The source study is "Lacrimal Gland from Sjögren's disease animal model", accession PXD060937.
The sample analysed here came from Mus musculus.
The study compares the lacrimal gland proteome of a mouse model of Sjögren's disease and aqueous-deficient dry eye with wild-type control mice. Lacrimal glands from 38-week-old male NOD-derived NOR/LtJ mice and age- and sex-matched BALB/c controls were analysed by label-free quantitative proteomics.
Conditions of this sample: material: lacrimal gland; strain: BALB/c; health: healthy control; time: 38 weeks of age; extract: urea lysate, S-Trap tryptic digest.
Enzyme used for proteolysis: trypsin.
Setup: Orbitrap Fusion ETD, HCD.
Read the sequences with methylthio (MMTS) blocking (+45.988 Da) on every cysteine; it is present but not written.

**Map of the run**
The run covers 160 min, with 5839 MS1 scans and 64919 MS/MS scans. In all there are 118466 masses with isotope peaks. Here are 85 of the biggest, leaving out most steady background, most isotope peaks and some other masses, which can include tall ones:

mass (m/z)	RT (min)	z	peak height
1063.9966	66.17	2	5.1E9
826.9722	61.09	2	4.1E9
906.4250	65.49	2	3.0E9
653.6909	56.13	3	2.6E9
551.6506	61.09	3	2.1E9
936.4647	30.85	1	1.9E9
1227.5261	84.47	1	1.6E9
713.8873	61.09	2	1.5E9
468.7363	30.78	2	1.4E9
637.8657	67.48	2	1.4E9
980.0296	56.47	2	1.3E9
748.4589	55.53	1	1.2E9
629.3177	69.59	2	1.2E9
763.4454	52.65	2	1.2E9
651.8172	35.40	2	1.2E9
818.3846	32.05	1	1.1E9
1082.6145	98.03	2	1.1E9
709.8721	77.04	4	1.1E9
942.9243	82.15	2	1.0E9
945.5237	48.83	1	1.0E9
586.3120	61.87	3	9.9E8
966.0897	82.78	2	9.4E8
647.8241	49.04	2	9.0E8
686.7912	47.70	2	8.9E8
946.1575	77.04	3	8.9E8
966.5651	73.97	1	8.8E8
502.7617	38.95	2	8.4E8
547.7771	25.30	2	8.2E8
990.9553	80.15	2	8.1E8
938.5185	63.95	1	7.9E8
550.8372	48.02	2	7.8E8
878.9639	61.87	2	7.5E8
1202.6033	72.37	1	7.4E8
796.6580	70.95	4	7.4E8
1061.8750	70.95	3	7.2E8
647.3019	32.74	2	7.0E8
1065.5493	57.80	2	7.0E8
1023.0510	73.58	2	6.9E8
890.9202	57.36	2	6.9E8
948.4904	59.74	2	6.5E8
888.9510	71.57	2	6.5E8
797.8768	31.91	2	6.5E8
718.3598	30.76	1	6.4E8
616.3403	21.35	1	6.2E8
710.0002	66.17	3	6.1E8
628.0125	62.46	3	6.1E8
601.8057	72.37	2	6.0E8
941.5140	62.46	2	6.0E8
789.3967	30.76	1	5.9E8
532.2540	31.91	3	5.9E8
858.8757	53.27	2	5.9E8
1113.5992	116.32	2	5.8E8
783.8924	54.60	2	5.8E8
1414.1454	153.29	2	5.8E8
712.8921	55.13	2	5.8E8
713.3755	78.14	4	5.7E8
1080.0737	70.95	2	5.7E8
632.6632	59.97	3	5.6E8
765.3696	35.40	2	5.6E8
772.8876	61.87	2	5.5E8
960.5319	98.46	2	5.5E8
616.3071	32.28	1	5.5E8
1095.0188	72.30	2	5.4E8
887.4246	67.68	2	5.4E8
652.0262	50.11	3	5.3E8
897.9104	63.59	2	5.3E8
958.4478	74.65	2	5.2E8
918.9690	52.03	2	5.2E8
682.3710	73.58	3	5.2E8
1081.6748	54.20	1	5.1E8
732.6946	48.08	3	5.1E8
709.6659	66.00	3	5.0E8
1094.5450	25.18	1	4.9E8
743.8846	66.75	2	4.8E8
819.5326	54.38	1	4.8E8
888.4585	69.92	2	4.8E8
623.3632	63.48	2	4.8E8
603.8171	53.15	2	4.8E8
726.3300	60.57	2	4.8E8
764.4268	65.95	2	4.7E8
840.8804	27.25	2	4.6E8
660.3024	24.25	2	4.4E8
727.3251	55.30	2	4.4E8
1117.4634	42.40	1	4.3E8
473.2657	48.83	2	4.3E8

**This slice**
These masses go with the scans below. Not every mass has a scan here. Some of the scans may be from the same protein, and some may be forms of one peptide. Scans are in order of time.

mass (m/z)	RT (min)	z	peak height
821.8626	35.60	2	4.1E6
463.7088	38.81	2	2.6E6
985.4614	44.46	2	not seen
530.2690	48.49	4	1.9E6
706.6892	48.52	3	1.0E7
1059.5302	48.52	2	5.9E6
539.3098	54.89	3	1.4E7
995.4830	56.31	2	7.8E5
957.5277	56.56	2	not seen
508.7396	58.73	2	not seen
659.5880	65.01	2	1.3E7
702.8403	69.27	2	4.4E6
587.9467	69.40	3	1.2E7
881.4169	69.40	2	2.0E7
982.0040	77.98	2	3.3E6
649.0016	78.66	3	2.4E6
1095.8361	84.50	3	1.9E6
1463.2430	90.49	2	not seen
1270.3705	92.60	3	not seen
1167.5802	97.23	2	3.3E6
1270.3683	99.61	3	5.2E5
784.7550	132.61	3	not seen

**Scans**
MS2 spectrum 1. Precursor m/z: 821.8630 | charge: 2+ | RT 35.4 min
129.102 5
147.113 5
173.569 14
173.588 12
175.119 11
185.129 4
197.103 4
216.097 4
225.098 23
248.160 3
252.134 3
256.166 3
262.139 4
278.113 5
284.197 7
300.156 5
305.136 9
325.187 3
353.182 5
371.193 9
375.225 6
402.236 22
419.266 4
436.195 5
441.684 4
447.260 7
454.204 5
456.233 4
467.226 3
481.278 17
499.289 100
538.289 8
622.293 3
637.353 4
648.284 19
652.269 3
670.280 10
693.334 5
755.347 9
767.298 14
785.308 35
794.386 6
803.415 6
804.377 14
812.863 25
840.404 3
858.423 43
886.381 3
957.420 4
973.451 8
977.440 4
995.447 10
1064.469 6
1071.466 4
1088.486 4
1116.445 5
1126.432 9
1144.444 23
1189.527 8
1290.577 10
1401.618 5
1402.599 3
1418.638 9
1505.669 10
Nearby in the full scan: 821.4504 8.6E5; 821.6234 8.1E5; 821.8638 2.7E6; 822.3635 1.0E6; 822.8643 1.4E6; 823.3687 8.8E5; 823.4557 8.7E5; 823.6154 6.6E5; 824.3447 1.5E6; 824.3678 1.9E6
Peak identities: y1 +K 147.113 | y2 +T 248.160 | y4 +PG 402.236 | y5 +P 499.289 | y6 +C 648.284 | y8 +PL 858.423 | y9 +D 973.451 | y10 +D 1088.486 | y11 +T 1189.527 | y12 +T 1290.577 | y13 +Q 1418.638 | y14 +S 1505.669 | b2 +HS 225.098 | b4 +QT 454.204 | b6 +TD 670.280 | b7 +D 785.308 | b8^2 +P 441.684 | b9 +L 995.447 | b10 +C 1144.444 | y1-H2O 129.102 | y5-H2O 481.278 | y8-H2O 840.404 | y13-NH3 1401.618 | b4-H2O 436.195 | b6-H2O 652.269 | b7-H2O 767.298 | b9-H2O 977.440 | b10-H2O 1126.432 | a2 197.103 | a10 1116.445 | precursor-H2O^2 812.863 | int(SQ) 216.097 | int(PPG) 252.134 | int(PPGT) 353.182
Proposed peptide: HSQTTDDPLCPPGTK
Assignment confidence: 0.99
Other contenders: nothing close
Protein: Collagen alpha-1(IV) chain (Col4a1, P02463)

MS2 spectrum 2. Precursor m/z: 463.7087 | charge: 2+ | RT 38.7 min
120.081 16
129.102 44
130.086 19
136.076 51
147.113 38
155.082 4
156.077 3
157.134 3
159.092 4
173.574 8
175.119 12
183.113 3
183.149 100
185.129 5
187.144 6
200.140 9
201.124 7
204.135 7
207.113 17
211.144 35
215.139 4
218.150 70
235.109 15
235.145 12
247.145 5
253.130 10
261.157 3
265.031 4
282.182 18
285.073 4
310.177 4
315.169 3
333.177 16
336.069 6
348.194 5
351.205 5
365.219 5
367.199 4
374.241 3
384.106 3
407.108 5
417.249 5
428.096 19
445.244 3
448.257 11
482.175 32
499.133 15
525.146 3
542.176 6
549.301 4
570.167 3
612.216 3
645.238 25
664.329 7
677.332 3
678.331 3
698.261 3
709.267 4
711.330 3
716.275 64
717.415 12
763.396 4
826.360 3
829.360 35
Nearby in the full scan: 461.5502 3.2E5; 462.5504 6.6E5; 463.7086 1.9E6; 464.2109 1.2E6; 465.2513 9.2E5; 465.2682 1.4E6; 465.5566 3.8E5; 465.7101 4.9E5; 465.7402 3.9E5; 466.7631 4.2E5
Peak identities: y1 +K 147.113 | y2 +A 218.150 | y3 +D 333.177 | y4 +C 482.175 | y5 +Y 645.238 | y6 +A 716.275 | y7 +L 829.360 | b2 +PL 211.144 | b3 +A 282.182 | b4 +Y 445.244 | b6 +CD 709.267 | y1-H2O 129.102 | y1-NH3 130.086 | y2-H2O 200.140 | y2-NH3 201.124 | y3-H2O 315.169 | y6-H2O 698.261 | a2 183.149 | a4 417.249 | int(LA-CO) 157.134 | int(LA) 185.129 | int(AY-CO) 207.113 | int(AY) 235.109 | int(CD) 265.031 | int(CDA) 336.069 | int(LAY) 348.194 | int(AYC) 384.106 | int(YCD) 428.096 | int(AYCD) 499.133 | Imm-Y 136.076
Proposed peptide: PLAYCDAK
Assignment confidence: 0.99
Other contenders: nothing close
Protein: Annexin A6 (Anxa6, P14824)

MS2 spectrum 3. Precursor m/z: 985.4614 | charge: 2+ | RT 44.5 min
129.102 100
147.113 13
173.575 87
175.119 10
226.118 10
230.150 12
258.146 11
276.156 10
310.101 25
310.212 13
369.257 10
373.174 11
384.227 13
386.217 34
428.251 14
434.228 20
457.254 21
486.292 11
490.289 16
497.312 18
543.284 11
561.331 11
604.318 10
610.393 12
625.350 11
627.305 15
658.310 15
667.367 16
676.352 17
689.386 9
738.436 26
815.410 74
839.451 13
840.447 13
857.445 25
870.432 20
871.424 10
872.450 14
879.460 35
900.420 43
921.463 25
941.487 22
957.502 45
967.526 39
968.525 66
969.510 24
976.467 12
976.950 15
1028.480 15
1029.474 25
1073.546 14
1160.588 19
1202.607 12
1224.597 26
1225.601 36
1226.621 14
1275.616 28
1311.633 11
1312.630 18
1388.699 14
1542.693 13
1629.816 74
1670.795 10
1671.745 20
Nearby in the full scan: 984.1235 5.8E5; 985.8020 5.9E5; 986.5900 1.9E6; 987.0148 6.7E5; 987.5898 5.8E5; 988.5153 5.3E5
Peak identities: nothing assigned
Proposed peptide: unknown

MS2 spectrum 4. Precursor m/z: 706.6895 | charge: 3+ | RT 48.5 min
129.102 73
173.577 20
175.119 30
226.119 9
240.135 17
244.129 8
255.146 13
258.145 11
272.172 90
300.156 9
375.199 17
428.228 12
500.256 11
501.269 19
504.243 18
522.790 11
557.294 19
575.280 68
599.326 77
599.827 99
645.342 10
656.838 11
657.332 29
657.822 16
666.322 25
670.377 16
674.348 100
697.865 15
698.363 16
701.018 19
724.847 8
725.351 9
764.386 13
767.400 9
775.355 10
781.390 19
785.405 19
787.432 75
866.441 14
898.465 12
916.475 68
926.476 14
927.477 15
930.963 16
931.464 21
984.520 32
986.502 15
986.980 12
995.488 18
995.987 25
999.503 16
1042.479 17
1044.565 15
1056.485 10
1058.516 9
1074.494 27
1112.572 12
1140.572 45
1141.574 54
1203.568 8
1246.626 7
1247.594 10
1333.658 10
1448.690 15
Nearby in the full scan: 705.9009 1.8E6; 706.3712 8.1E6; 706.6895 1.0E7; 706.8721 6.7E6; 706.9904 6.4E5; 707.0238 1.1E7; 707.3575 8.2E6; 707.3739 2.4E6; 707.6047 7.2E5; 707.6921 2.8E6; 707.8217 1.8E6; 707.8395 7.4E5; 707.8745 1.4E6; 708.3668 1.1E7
Peak identities: y1 +R 175.119 | y3 +AE 375.199 | y4 +E 504.243 | y5 +A 575.280 | y6 +V 674.348 | y7 +I 787.432 | y8 +E 916.475 | y9 +K 1044.565 | y9^2 522.790 | y11 +SD 1246.626 | y12 +S 1333.658 | y13 +D 1448.690 | y13^2 724.847 | y14^2 +I 781.390 | y16^2 +GI 866.441 | y17^2 +E 930.963 | y18^2 +E 995.488 | b2 +KE 258.145 | b5 +EGI 557.294 | b6 +I 670.377 | b7 +D 785.405 | b10 +SSD 1074.494 | b12^2 +KE 666.322 | y8-H2O 898.465 | y18-NH3^2 986.980 | b2-H2O 240.135 | b7-H2O 767.400 | b10-H2O 1056.485 | precursor-NH3^3 701.018 | int(DK) 244.129 | int(EGI) 300.156 | y13^2 iso1 725.351 | y17^2 iso1 931.464 | y18^2 iso1 995.987
Proposed peptide: KEEGIIDSSDKEIVAEAER
Assignment confidence: 0.99
Other contenders: nothing close
Protein: Eukaryotic translation initiation factor 5 (Eif5, P59325)

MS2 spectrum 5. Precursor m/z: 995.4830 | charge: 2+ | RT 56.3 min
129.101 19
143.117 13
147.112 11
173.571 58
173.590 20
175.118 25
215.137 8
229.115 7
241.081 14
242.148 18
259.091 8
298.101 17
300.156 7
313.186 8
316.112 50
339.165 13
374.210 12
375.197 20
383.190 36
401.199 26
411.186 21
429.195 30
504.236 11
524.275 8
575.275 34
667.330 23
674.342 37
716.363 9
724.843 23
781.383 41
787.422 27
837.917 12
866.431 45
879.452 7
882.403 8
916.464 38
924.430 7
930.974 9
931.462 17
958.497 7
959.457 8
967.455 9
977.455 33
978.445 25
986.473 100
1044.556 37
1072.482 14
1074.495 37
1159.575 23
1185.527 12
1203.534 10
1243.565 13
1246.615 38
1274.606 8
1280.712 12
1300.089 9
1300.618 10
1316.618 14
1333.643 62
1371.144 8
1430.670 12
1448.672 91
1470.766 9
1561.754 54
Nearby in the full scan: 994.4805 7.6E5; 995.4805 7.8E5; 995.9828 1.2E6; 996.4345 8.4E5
Relative to scan 4, the neutral mass is about 128.10 Da lighter. Recurring here: scan 4's y8, y9, y11, y12, y13, y13^2, y14^2 and y16^2. Shifted by that mass: scan 4's b5 to 429.195 (b4 here).
Peak identities: y1 +R 175.118 | y3 +AE 375.197 | y4 +E 504.236 | y5 +A 575.275 | y6 +V 674.342 | y7 +I 787.422 | y8 +E 916.464 | y9 +K 1044.556 | y10 +D 1159.575 | y11 +S 1246.615 | y12 +S 1333.643 | y12^2 667.330 | y13 +D 1448.672 | y13^2 724.843 | y14 +I 1561.754 | y14^2 781.383 | y15^2 +I 837.917 | y16^2 +G 866.431 | b2 +EE 259.091 | b3 +G 316.112 | b4 +I 429.195 | b10 1074.495 | b11 +E 1203.534 | b12 +I 1316.618 | y13-H2O 1430.670 | b2-H2O 241.081 | b3-H2O 298.101 | b4-H2O 411.186 | b5-H2O 524.275 | b11-H2O 1185.527 | a4 401.199 | precursor-H2O^2 986.473 | int(ID) 229.115
Proposed peptide: EEGIIDSSDKEIVAEAER
Assignment confidence: 0.99
Other contenders: nothing close
Protein: Eukaryotic translation initiation factor 5 (Eif5, P59325)

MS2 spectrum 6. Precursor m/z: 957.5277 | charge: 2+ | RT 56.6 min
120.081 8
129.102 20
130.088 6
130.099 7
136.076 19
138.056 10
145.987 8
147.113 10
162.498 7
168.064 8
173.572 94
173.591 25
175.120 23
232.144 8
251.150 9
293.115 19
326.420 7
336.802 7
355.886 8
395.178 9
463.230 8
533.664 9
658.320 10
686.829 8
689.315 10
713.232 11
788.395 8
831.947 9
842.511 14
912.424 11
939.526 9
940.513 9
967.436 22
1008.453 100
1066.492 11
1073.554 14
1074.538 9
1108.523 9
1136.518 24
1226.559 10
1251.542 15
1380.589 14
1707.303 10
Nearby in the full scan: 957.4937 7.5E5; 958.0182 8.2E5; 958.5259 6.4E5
Peak identities: nothing assigned
Proposed peptide: none found

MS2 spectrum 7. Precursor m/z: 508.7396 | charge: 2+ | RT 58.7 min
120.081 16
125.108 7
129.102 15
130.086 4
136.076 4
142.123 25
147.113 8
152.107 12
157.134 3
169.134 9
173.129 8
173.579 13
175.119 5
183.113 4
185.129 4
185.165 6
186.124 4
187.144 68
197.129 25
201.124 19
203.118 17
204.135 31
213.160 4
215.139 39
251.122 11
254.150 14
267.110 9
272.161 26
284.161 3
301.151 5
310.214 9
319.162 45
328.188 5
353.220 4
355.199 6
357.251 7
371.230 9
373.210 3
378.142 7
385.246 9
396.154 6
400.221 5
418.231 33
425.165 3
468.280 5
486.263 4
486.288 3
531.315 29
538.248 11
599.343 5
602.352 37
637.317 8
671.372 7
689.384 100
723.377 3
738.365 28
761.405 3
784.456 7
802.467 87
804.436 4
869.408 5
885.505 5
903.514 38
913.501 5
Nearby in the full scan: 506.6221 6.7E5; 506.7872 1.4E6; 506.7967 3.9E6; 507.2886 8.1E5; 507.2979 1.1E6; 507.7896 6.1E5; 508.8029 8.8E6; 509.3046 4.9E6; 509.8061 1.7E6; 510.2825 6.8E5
Peak identities: y1 +R 175.119 | y3 +CT 425.165 | y4 +L 538.248 | y5 +V 637.317 | y5^2 319.162 | y6 +T 738.365 | y7 +M 869.408 | a2 251.122 | Imm-F 120.081
Proposed peptide: FMTVLCTR
Assignment confidence: 0.90
Other contenders: nothing close
Protein: Annexin A6 (Anxa6, P14824)
Further peaks fit a co-eluting peptide: LTLSALVDGK (2+), giving y1 147.113 | y2 204.135 | b2 215.139 | y4 418.231 | y5 531.315 | y6 602.352 | y7 689.384 | y8 802.467 | y9 903.514

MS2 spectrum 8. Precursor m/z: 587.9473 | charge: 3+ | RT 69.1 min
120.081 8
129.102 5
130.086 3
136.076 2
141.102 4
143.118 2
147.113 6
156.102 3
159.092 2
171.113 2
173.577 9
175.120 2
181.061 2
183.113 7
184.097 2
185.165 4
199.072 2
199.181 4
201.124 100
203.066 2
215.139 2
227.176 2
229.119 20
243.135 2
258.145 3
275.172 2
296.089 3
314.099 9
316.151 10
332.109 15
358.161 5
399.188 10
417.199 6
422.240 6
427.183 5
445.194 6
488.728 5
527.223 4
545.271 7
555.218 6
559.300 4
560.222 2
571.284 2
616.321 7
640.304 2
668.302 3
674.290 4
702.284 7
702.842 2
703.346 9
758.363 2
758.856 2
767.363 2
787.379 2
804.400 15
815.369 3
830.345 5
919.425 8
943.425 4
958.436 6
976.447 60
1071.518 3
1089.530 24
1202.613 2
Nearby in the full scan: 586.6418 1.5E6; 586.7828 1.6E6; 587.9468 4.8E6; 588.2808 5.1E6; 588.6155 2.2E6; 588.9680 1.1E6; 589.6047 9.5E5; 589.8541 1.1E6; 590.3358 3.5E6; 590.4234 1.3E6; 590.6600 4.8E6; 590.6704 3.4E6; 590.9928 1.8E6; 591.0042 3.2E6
Peak identities: y1 +K 147.113 | y2 +Q 275.172 | y3 +F 422.240 | y4 +H 559.300 | y5 +G 616.321 | y6 +S 703.346 | y7 +T 804.400 | y8 +D 919.425 | y9 +G 976.447 | y9^2 488.728 | y10 +I 1089.530 | y10^2 545.271 | y11 +I 1202.613 | y13^2 +SD 702.842 | y14^2 +E 767.363 | b2 +DL 229.119 | b3 +E 358.161 | b4 +S 445.194 | b5 +D 560.222 | b9 958.436 | y1-H2O 129.102 | y1-NH3 130.086 | y2-NH3 258.145 | y7-NH3 787.379 | y10-H2O 1071.518 | y14-H2O^2 758.363 | y14-NH3^2 758.856 | b4-H2O 427.183 | a2 201.124 | a4 417.199 | int(IG-CO) 143.118 | int(IG) 171.113 | int(II-CO) 199.181 | int(SD) 203.066 | int(LE-CO) 215.139 | int(II) 227.176 | int(LE) 243.135 | int(ESD-H2O) 314.099 | int(SDI) 316.151 | int(ESD) 332.109 | Imm-F 120.081
Proposed peptide: DLESDIIGDTSGHFQK
Assignment confidence: 0.99
Other contenders: nothing close
Protein: Annexin A6 (Anxa6, P14824)

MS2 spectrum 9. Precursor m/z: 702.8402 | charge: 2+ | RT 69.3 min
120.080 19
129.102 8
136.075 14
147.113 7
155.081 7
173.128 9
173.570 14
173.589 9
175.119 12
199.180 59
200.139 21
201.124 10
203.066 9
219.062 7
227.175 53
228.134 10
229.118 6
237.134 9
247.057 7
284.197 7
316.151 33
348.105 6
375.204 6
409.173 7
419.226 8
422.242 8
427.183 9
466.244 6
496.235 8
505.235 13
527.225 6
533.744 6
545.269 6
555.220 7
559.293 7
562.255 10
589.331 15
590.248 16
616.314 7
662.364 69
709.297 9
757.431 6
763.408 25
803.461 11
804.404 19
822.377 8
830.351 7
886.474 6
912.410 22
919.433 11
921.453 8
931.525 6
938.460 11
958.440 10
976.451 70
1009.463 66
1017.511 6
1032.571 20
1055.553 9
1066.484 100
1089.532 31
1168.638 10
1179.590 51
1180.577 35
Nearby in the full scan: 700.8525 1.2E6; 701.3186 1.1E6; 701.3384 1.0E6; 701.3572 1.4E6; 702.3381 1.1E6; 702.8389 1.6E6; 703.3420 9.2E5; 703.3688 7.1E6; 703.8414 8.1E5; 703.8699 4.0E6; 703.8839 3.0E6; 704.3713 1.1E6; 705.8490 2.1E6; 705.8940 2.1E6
Against scan 8, this peptide measures about 357.15 Da lighter. Shared peaks include that scan's y3, y4, y5, y7, y8, y9, y10 and y10^2. Shifted by that mass: scan 8's b5 to 203.066 (b2 here).
Peak identities: y1 +K 147.113 | y3 +FQ 422.242 | y4 +H 559.293 | y5 +G 616.314 | y7 +TS 804.404 | y8 +D 919.433 | y9 +G 976.451 | y10 +I 1089.532 | y10^2 545.269 | b2 +SD 203.066 | b3 +I 316.151 | y1-H2O 129.102 | y9-H2O 958.440 | int(IIG) 284.197 | Imm-F 120.080
Proposed peptide: SDIIGDTSGHFQK
Assignment confidence: 0.99
Other contenders: nothing close
Protein: Annexin A6 (Anxa6, P14824)

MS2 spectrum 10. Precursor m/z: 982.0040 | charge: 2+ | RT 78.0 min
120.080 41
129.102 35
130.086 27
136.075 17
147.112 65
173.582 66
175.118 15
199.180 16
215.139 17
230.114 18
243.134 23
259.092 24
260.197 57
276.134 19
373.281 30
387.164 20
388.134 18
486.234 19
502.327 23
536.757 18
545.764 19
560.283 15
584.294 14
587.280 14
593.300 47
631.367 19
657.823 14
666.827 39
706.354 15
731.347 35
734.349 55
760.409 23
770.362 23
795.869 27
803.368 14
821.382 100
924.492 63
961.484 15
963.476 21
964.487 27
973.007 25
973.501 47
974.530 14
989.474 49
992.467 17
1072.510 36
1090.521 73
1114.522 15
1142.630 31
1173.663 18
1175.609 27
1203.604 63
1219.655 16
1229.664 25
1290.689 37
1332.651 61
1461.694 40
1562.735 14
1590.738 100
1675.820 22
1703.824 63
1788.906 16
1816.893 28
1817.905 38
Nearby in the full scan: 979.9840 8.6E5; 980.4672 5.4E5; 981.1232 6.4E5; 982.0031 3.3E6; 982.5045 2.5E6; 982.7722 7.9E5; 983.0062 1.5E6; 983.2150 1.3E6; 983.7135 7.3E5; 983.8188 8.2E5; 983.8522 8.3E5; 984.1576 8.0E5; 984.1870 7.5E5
Peak identities: y1 +K 147.112 | y2 +I 260.197 | y3 +L 373.281 | y4 +E 502.327 | y5 +E 631.367 | y6 +E 760.409 | y10 1142.630 | y11 +S 1229.664 | y16^2 924.492 | b3 +DRD 387.164 | b4 +V 486.234 | b5 +T 587.280 | b6 +F 734.349 | b7 +S 821.382 | b9 +PA 989.474 | b10 +T 1090.521 | b10^2 545.764 | b11 +I 1203.604 | b12 +E 1332.651 | b12^2 666.827 | b13 +E 1461.694 | b13^2 731.347 | b14 +E 1590.738 | b14^2 795.869 | b15 +L 1703.824 | b16 +I 1816.893 | y1-H2O 129.102 | y1-NH3 130.086 | b7-H2O 803.368 | b10-H2O 1072.510 | b10-H2O^2 536.757 | b11-H2O^2 593.300 | b12-H2O^2 657.823 | a6 706.354 | a11 1175.609 | a14 1562.735 | a15 1675.820 | a16 1788.906 | precursor-H2O^2 973.007 | precursor-NH3^2 973.501 | int(TI) 215.139 | int(IE) 243.134 | int(EE) 259.092 | int(EEE) 388.134 | Imm-F 120.080 | b16 iso1 1817.905
Proposed peptide: DRDVTFSPATIEEELIK
Assignment confidence: 0.99
Other contenders: nothing close
Protein: Mesencephalic astrocyte-derived neurotrophic factor (Manf, Q9CXI5)

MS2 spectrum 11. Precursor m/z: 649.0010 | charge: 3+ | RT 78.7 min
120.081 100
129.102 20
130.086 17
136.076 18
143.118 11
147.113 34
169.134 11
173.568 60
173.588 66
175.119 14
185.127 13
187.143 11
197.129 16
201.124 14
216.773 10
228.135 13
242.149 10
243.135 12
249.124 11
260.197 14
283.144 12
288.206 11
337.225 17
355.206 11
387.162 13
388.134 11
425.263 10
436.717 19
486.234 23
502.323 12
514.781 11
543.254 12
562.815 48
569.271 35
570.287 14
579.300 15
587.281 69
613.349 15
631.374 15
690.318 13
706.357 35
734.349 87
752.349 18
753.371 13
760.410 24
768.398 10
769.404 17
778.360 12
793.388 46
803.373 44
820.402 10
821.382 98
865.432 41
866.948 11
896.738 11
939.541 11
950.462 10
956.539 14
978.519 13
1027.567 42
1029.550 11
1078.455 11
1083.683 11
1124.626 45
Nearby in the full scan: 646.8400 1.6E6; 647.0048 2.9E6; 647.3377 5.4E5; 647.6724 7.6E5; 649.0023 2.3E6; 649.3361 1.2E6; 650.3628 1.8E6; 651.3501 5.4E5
Compared with scan 10, this peptide measures about 18.01 Da lighter. The peaks in common include scan 10's b5, b6, b7, y1, y2, y4, y5 and y6. Moved by the same mass: scan 10's y10 to 1124.626.
Peak identities: y1 +K 147.113 | y2 +I 260.197 | y3^2 +L 187.143 | y4 +E 502.323 | y5 +E 631.374 | y6 +E 760.410 | y8 +T(-h2o)I 956.539 | y9 +A 1027.567 | y10 +P 1124.626 | y10^2 562.815 | b3 +DRD 387.162 | b4 +V 486.234 | b5 +T 587.281 | b6 +F 734.349 | b7 +S 821.382 | y1-H2O 129.102 | y1-NH3 130.086 | y5-H2O 613.349 | b5-H2O 569.271 | b7-H2O 803.373 | b14-NH3^2 778.360 | a6 706.357 | a7 793.388 | int(T(-h2o)I-CO) 169.134 | int(T(-h2o)I) 197.129 | int(VT) 201.124 | int(IE) 243.135 | int(TF) 249.124 | int(EEE) 388.134 | Imm-F 120.081
Proposed peptide: DRDVTFSPAT(-h2o)IEEELIK
Assignment confidence: 0.85
Other contenders: nothing close
Protein: Mesencephalic astrocyte-derived neurotrophic factor (Manf, Q9CXI5)

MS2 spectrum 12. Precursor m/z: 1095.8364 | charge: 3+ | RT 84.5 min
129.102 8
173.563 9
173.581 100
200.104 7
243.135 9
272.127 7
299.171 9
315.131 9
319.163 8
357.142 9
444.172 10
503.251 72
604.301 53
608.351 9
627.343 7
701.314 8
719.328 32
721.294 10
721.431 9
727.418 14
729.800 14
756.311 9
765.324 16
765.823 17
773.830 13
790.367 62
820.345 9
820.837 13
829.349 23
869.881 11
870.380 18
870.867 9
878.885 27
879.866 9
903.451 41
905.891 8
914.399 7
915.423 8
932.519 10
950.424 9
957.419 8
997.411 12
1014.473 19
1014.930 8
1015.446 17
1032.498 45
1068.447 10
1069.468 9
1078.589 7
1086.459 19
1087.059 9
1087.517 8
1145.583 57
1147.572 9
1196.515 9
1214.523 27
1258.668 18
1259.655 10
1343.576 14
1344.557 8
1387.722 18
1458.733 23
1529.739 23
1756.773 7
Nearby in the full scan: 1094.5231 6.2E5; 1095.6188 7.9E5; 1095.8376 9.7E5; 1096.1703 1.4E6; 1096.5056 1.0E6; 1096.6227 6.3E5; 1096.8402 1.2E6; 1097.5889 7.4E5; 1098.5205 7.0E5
Peak identities: y3 +GDK 319.163 | y5 +PS 503.251 | y6 +T 604.301 | y7 +D 719.328 | y8 +A 790.367 | y9 +I 903.451 | y10 +E 1032.498 | y11 +L 1145.583 | y12 +I 1258.668 | y13 +E 1387.722 | y14 +A 1458.733 | b10 1086.459 | b11 +Q 1214.523 | b12 +E 1343.576 | b13^2 +D 729.800 | b14^2 +A 765.324 | b15^2 +Q 829.349 | b16 +V 1756.773 | b16^2 878.885 | b17^2 +A 914.399 | y1-H2O 129.102 | y7-H2O 701.314 | y10-H2O 1014.473 | b9-H2O 997.411 | b10-H2O 1068.447 | b11-H2O 1196.515 | b13-NH3^2 721.294 | b14-H2O^2 756.311 | b15-H2O^2 820.345 | b15-NH3^2 820.837 | b16-H2O^2 869.881 | b16-NH3^2 870.380 | b17-NH3^2 905.891 | int(QA) 200.104 | int(EI) 243.135 | int(AAE) 272.127 | int(DQA) 315.131 | int(PSGD) 357.142 | b14^2 iso1 765.823
Proposed peptide: EEGGENRDQAQEDAQVAAEILEIADTPSGDK
Assignment confidence: 0.99
Other contenders: nothing close
Protein: Annexin A6 (Anxa6, P14824)

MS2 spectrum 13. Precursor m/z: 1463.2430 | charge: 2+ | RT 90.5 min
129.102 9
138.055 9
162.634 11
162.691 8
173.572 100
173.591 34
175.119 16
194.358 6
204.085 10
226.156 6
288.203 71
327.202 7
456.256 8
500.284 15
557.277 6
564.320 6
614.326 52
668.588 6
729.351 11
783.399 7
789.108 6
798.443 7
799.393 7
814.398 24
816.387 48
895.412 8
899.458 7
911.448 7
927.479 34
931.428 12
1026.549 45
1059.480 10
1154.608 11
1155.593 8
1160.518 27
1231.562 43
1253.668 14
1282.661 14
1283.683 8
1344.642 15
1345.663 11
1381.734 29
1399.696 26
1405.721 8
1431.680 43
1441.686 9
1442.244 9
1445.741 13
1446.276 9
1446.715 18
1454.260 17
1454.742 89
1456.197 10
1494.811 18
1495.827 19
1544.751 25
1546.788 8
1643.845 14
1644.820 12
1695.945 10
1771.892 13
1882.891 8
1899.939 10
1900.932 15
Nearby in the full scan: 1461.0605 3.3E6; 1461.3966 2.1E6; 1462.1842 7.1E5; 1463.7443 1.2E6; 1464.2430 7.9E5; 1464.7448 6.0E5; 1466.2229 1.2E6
Peak identities: y1 +R 175.119 | y2 +L 288.203 | y4 +PD 500.284 | y5 +N 614.326 | y6 +D 729.351 | y7 +S 816.387 | y8 +D 931.428 | y9 +Q 1059.480 | y10 +T 1160.518 | y11 +A 1231.562 | y12 +L 1344.642 | y13 +S 1431.680 | y14 +L 1544.751 | y15 +V 1643.845 | y16 +Q 1771.892 | y17 +Q 1899.939 | b2 +KP 226.156 | b3 +T 327.202 | b7 814.398 | b8 +L 927.479 | b9 +V 1026.549 | b10 +Q 1154.608 | b11 +Q 1282.661 | b12 +V 1381.734 | b13 +L 1494.811 | y17-NH3 1882.891 | precursor-H2O^2 1454.260 | precursor-NH3^2 1454.742 | b13 iso1 1495.827 | y17 iso1 1900.932
Proposed peptide: KPTETQELVQQVLSLATQDSDNPDLR
Assignment confidence: 0.99
Other contenders: nothing close
Protein: AP-1 complex subunit beta-1 (Ap1b1, O35643)

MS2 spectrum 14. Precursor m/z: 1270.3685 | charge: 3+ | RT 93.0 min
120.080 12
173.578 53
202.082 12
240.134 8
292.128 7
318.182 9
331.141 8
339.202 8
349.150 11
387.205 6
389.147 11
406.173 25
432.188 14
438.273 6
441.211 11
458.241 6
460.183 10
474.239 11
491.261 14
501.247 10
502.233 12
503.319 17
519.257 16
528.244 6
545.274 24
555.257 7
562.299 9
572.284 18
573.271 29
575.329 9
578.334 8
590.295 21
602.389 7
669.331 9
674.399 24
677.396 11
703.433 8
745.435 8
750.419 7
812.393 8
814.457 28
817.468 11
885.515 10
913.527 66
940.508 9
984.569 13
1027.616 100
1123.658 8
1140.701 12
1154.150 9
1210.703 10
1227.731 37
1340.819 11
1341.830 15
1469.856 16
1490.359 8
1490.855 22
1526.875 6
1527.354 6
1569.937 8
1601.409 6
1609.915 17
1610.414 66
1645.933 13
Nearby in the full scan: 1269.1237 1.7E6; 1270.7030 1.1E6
Peak identities: y5 503.319 | y6 +V 602.389 | y7 +T 703.433 | y8 +N 817.468 | y10 +PL 1027.616 | y11 +L 1140.701 | y12 +S 1227.731 | y13 +I 1340.819 | y14 +E 1469.856 | y22^2 1154.150 | y28^2 1490.855 | y31^2 +PAA 1610.414 | y32^2 +A 1645.933 | b2 +NS 202.082 | b3 +F 349.150 | b4 +G 406.173 | b5 +L 519.257 | b6 +A 590.295 | y9-NH3 913.527 | y12-NH3 1210.703 | y31-H2O^2 1601.409 | b3-H2O 331.141 | b4-NH3 389.147 | b5-H2O 501.247 | b5-NH3 502.233 | b6-H2O 572.284 | b6-NH3 573.271 | b7-H2O 669.331 | b9-NH3 812.393 | b19-NH3^2 940.508 | a5 491.261 | a6 562.299 | int(APA) 240.134 | int(SFG) 292.128 | int(FGL) 318.182 | int(PLQ) 339.202 | int(PLQV) 438.273 | int(PLQVH) 575.329 | int(PAAPLQ) 578.334 | int(PLQVHV) 674.399 | Imm-F 120.080 | y13 iso1 1341.830
Proposed peptide: NSFGLAPAAPLQVHVPLSPN(deam)QTVEISLPLNTVGSVLK
Assignment confidence: 0.55
Other contenders: NSFGLAPAAPLQVHVPLSPNQ(deam)TVEISLPLNTVGSVLK (confidence 0.20)
Protein: AP-1 complex subunit beta-1 (Ap1b1, O35643), if the peptide is right

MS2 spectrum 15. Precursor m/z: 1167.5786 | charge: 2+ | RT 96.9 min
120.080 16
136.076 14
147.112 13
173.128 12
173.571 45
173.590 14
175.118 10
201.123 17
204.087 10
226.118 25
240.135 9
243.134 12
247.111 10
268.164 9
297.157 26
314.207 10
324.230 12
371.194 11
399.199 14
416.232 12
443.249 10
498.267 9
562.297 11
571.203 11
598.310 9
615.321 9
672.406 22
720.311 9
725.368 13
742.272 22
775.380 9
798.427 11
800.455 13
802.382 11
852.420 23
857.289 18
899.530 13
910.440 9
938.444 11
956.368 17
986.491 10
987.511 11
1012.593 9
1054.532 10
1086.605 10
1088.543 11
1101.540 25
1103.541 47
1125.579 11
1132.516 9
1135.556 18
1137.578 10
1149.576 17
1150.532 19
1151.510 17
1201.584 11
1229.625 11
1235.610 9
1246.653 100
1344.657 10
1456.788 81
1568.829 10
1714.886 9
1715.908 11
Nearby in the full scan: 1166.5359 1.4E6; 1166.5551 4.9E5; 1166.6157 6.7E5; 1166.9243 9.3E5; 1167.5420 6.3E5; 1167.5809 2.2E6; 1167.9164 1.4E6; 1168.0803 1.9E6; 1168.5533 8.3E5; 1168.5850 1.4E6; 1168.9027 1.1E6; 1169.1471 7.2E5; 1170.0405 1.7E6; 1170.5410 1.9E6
Peak identities: y1 +K 147.112 | y7 852.420 | y10 +PSI 1149.576 | y11 +P 1246.653 | y13 +PL 1456.788 | b2 +SL 201.123 | b3 +I 314.207 | b4 +E 443.249 | b6 +QC 720.311 | y11-NH3 1229.625 | y11-NH3^2 615.321 | a2 173.128 | int(IEQ) 371.194 | Imm-F 120.080
Proposed peptide: SLIEQCSAPLPPSIFMELANK
Assignment confidence: 0.90
Other contenders: nothing close
Protein: Farnesyl pyrophosphate synthase (Fdps, Q920E5)

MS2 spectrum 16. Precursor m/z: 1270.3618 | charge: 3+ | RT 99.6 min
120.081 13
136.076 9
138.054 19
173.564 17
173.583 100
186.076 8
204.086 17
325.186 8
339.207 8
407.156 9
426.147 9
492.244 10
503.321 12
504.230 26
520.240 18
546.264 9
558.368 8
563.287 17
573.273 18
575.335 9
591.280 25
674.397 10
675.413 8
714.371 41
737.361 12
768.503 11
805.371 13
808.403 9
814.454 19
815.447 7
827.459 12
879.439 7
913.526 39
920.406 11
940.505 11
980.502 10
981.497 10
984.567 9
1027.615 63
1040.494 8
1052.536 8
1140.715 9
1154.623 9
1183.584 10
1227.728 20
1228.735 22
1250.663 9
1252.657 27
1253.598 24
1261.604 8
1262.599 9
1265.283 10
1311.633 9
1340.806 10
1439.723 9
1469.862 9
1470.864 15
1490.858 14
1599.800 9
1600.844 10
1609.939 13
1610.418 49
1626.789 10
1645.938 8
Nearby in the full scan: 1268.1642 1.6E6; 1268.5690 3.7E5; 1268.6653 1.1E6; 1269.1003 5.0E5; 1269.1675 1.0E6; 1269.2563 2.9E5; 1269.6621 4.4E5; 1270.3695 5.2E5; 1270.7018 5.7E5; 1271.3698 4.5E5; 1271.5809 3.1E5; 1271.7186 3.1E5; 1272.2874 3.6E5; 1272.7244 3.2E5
Peak identities: y5 503.321 | y10 1027.615 | y11 +L 1140.715 | y12 +S 1227.728 | y13 +I 1340.806 | y14 +E 1469.862 | y31^2 1609.939 | b4 407.156 | b5 +L 520.240 | b6 +A 591.280 | b16 1600.844 | y9-NH3 913.526 | b6-H2O 573.273 | b13-NH3 1250.663 | b19-H2O^2 940.505 | a5 492.244 | int(PLN) 325.186 | int(PLQVHV) 674.397 | Imm-F 120.081 | y12 iso1 1228.735 | y14 iso1 1470.864
Proposed peptide: N(deam)SFGLAPAAPLQVHVPLSPNQTVEISLPLNTVGSVLK
Assignment confidence: 0.90
Other contenders: nothing close
Protein: AP-1 complex subunit beta-1 (Ap1b1, O35643)

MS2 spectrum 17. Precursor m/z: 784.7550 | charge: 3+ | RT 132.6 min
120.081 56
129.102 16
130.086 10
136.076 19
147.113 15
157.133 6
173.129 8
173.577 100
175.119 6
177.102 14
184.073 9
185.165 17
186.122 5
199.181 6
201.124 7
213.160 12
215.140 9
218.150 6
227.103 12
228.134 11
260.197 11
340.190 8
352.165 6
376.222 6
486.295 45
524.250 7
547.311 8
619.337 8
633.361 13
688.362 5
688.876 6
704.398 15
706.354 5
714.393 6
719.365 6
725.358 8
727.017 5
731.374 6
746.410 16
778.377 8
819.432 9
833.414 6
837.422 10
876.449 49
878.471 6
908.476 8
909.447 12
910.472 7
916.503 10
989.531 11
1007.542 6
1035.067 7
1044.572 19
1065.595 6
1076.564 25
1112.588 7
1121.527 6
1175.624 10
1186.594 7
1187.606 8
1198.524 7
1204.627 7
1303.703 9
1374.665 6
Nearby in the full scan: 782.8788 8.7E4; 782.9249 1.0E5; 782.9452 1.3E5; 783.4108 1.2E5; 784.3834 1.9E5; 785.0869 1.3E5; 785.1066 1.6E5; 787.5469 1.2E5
Peak identities: y1 +K 147.113 | y2 +L 260.197 | y4 +PE 486.295 | y5 +F 633.361 | y6 +A 704.398 | y7 +D 819.432 | y8 +G 876.449 | y9 +L 989.531 | y10 +S 1076.564 | y11 +Q 1204.627 | y12 +V 1303.703 | b3 +GFF 352.165 | b5 +AT 524.250 | y1-H2O 129.102 | y1-NH3 130.086 | y11-H2O 1186.594 | y11-NH3 1187.606 | y20-H2O^2 1065.595 | b8-H2O 833.414 | a2 177.102 | int(SL-CO) 173.129 | int(LV-CO) 185.165 | int(SL) 201.124 | int(LV) 213.160 | int(TL) 215.140 | int(PE) 227.103 | int(VQ) 228.134 | int(PEL) 340.190 | Imm-F 120.081
Proposed peptide: GFFATLVDVVVQSLGDAFPELK
Assignment confidence: 0.99
Other contenders: nothing close
Protein: Alanine--tRNA ligase, cytoplasmic (Aars1, Q8BGQ7)

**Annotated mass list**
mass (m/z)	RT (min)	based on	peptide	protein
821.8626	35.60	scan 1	HSQTTDDPLCPPGTK	Col4a1
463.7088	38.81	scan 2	PLAYCDAK	Anxa6
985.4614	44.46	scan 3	no label	-
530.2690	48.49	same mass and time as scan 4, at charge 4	KEEGIIDSSDKEIVAEAER	Eif5
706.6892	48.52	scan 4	KEEGIIDSSDKEIVAEAER	Eif5
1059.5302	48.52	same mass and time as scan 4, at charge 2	KEEGIIDSSDKEIVAEAER	Eif5
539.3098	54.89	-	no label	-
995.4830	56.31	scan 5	EEGIIDSSDKEIVAEAER	Eif5
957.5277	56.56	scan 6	no label	-
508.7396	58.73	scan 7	FMTVLCTR	Anxa6
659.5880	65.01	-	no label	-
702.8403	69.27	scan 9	SDIIGDTSGHFQK	Anxa6
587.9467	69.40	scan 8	DLESDIIGDTSGHFQK	Anxa6
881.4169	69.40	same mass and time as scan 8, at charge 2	DLESDIIGDTSGHFQK	Anxa6
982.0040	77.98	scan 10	DRDVTFSPATIEEELIK	Manf
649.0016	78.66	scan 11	DRDVTFSPAT(-h2o)IEEELIK	Manf
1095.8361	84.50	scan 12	EEGGENRDQAQEDAQVAAEILEIADTPSGDK	Anxa6
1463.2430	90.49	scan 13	KPTETQELVQQVLSLATQDSDNPDLR	Ap1b1
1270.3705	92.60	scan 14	NSFGLAPAAPLQVHVPLSPN(deam)QTVEISLPLNTVGSVLK (uncertain)	Ap1b1, if the peptide is right
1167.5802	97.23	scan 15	SLIEQCSAPLPPSIFMELANK	Fdps
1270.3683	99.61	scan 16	N(deam)SFGLAPAAPLQVHVPLSPNQTVEISLPLNTVGSVLK	Ap1b1
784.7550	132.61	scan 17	GFFATLVDVVVQSLGDAFPELK	Aars1

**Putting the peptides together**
- Scans 2, 7, 8, 9 and 12: 5 peptides of Annexin A6 (Anxa6, P14824). These scans cover residues 92-99, 141-156, 510-540 and 547-554 of its 673 residues.
- Scans 4 and 5: 2 peptides of Eukaryotic translation initiation factor 5 (Eif5, P59325). These scans cover residues 249-267 of its 429 residues.
- Scans 13 and 16: 2 peptides of AP-1 complex subunit beta-1 (Ap1b1, O35643). These scans cover residues 495-520 and 766-802 of its 943 residues. Scan 14 may belong here too.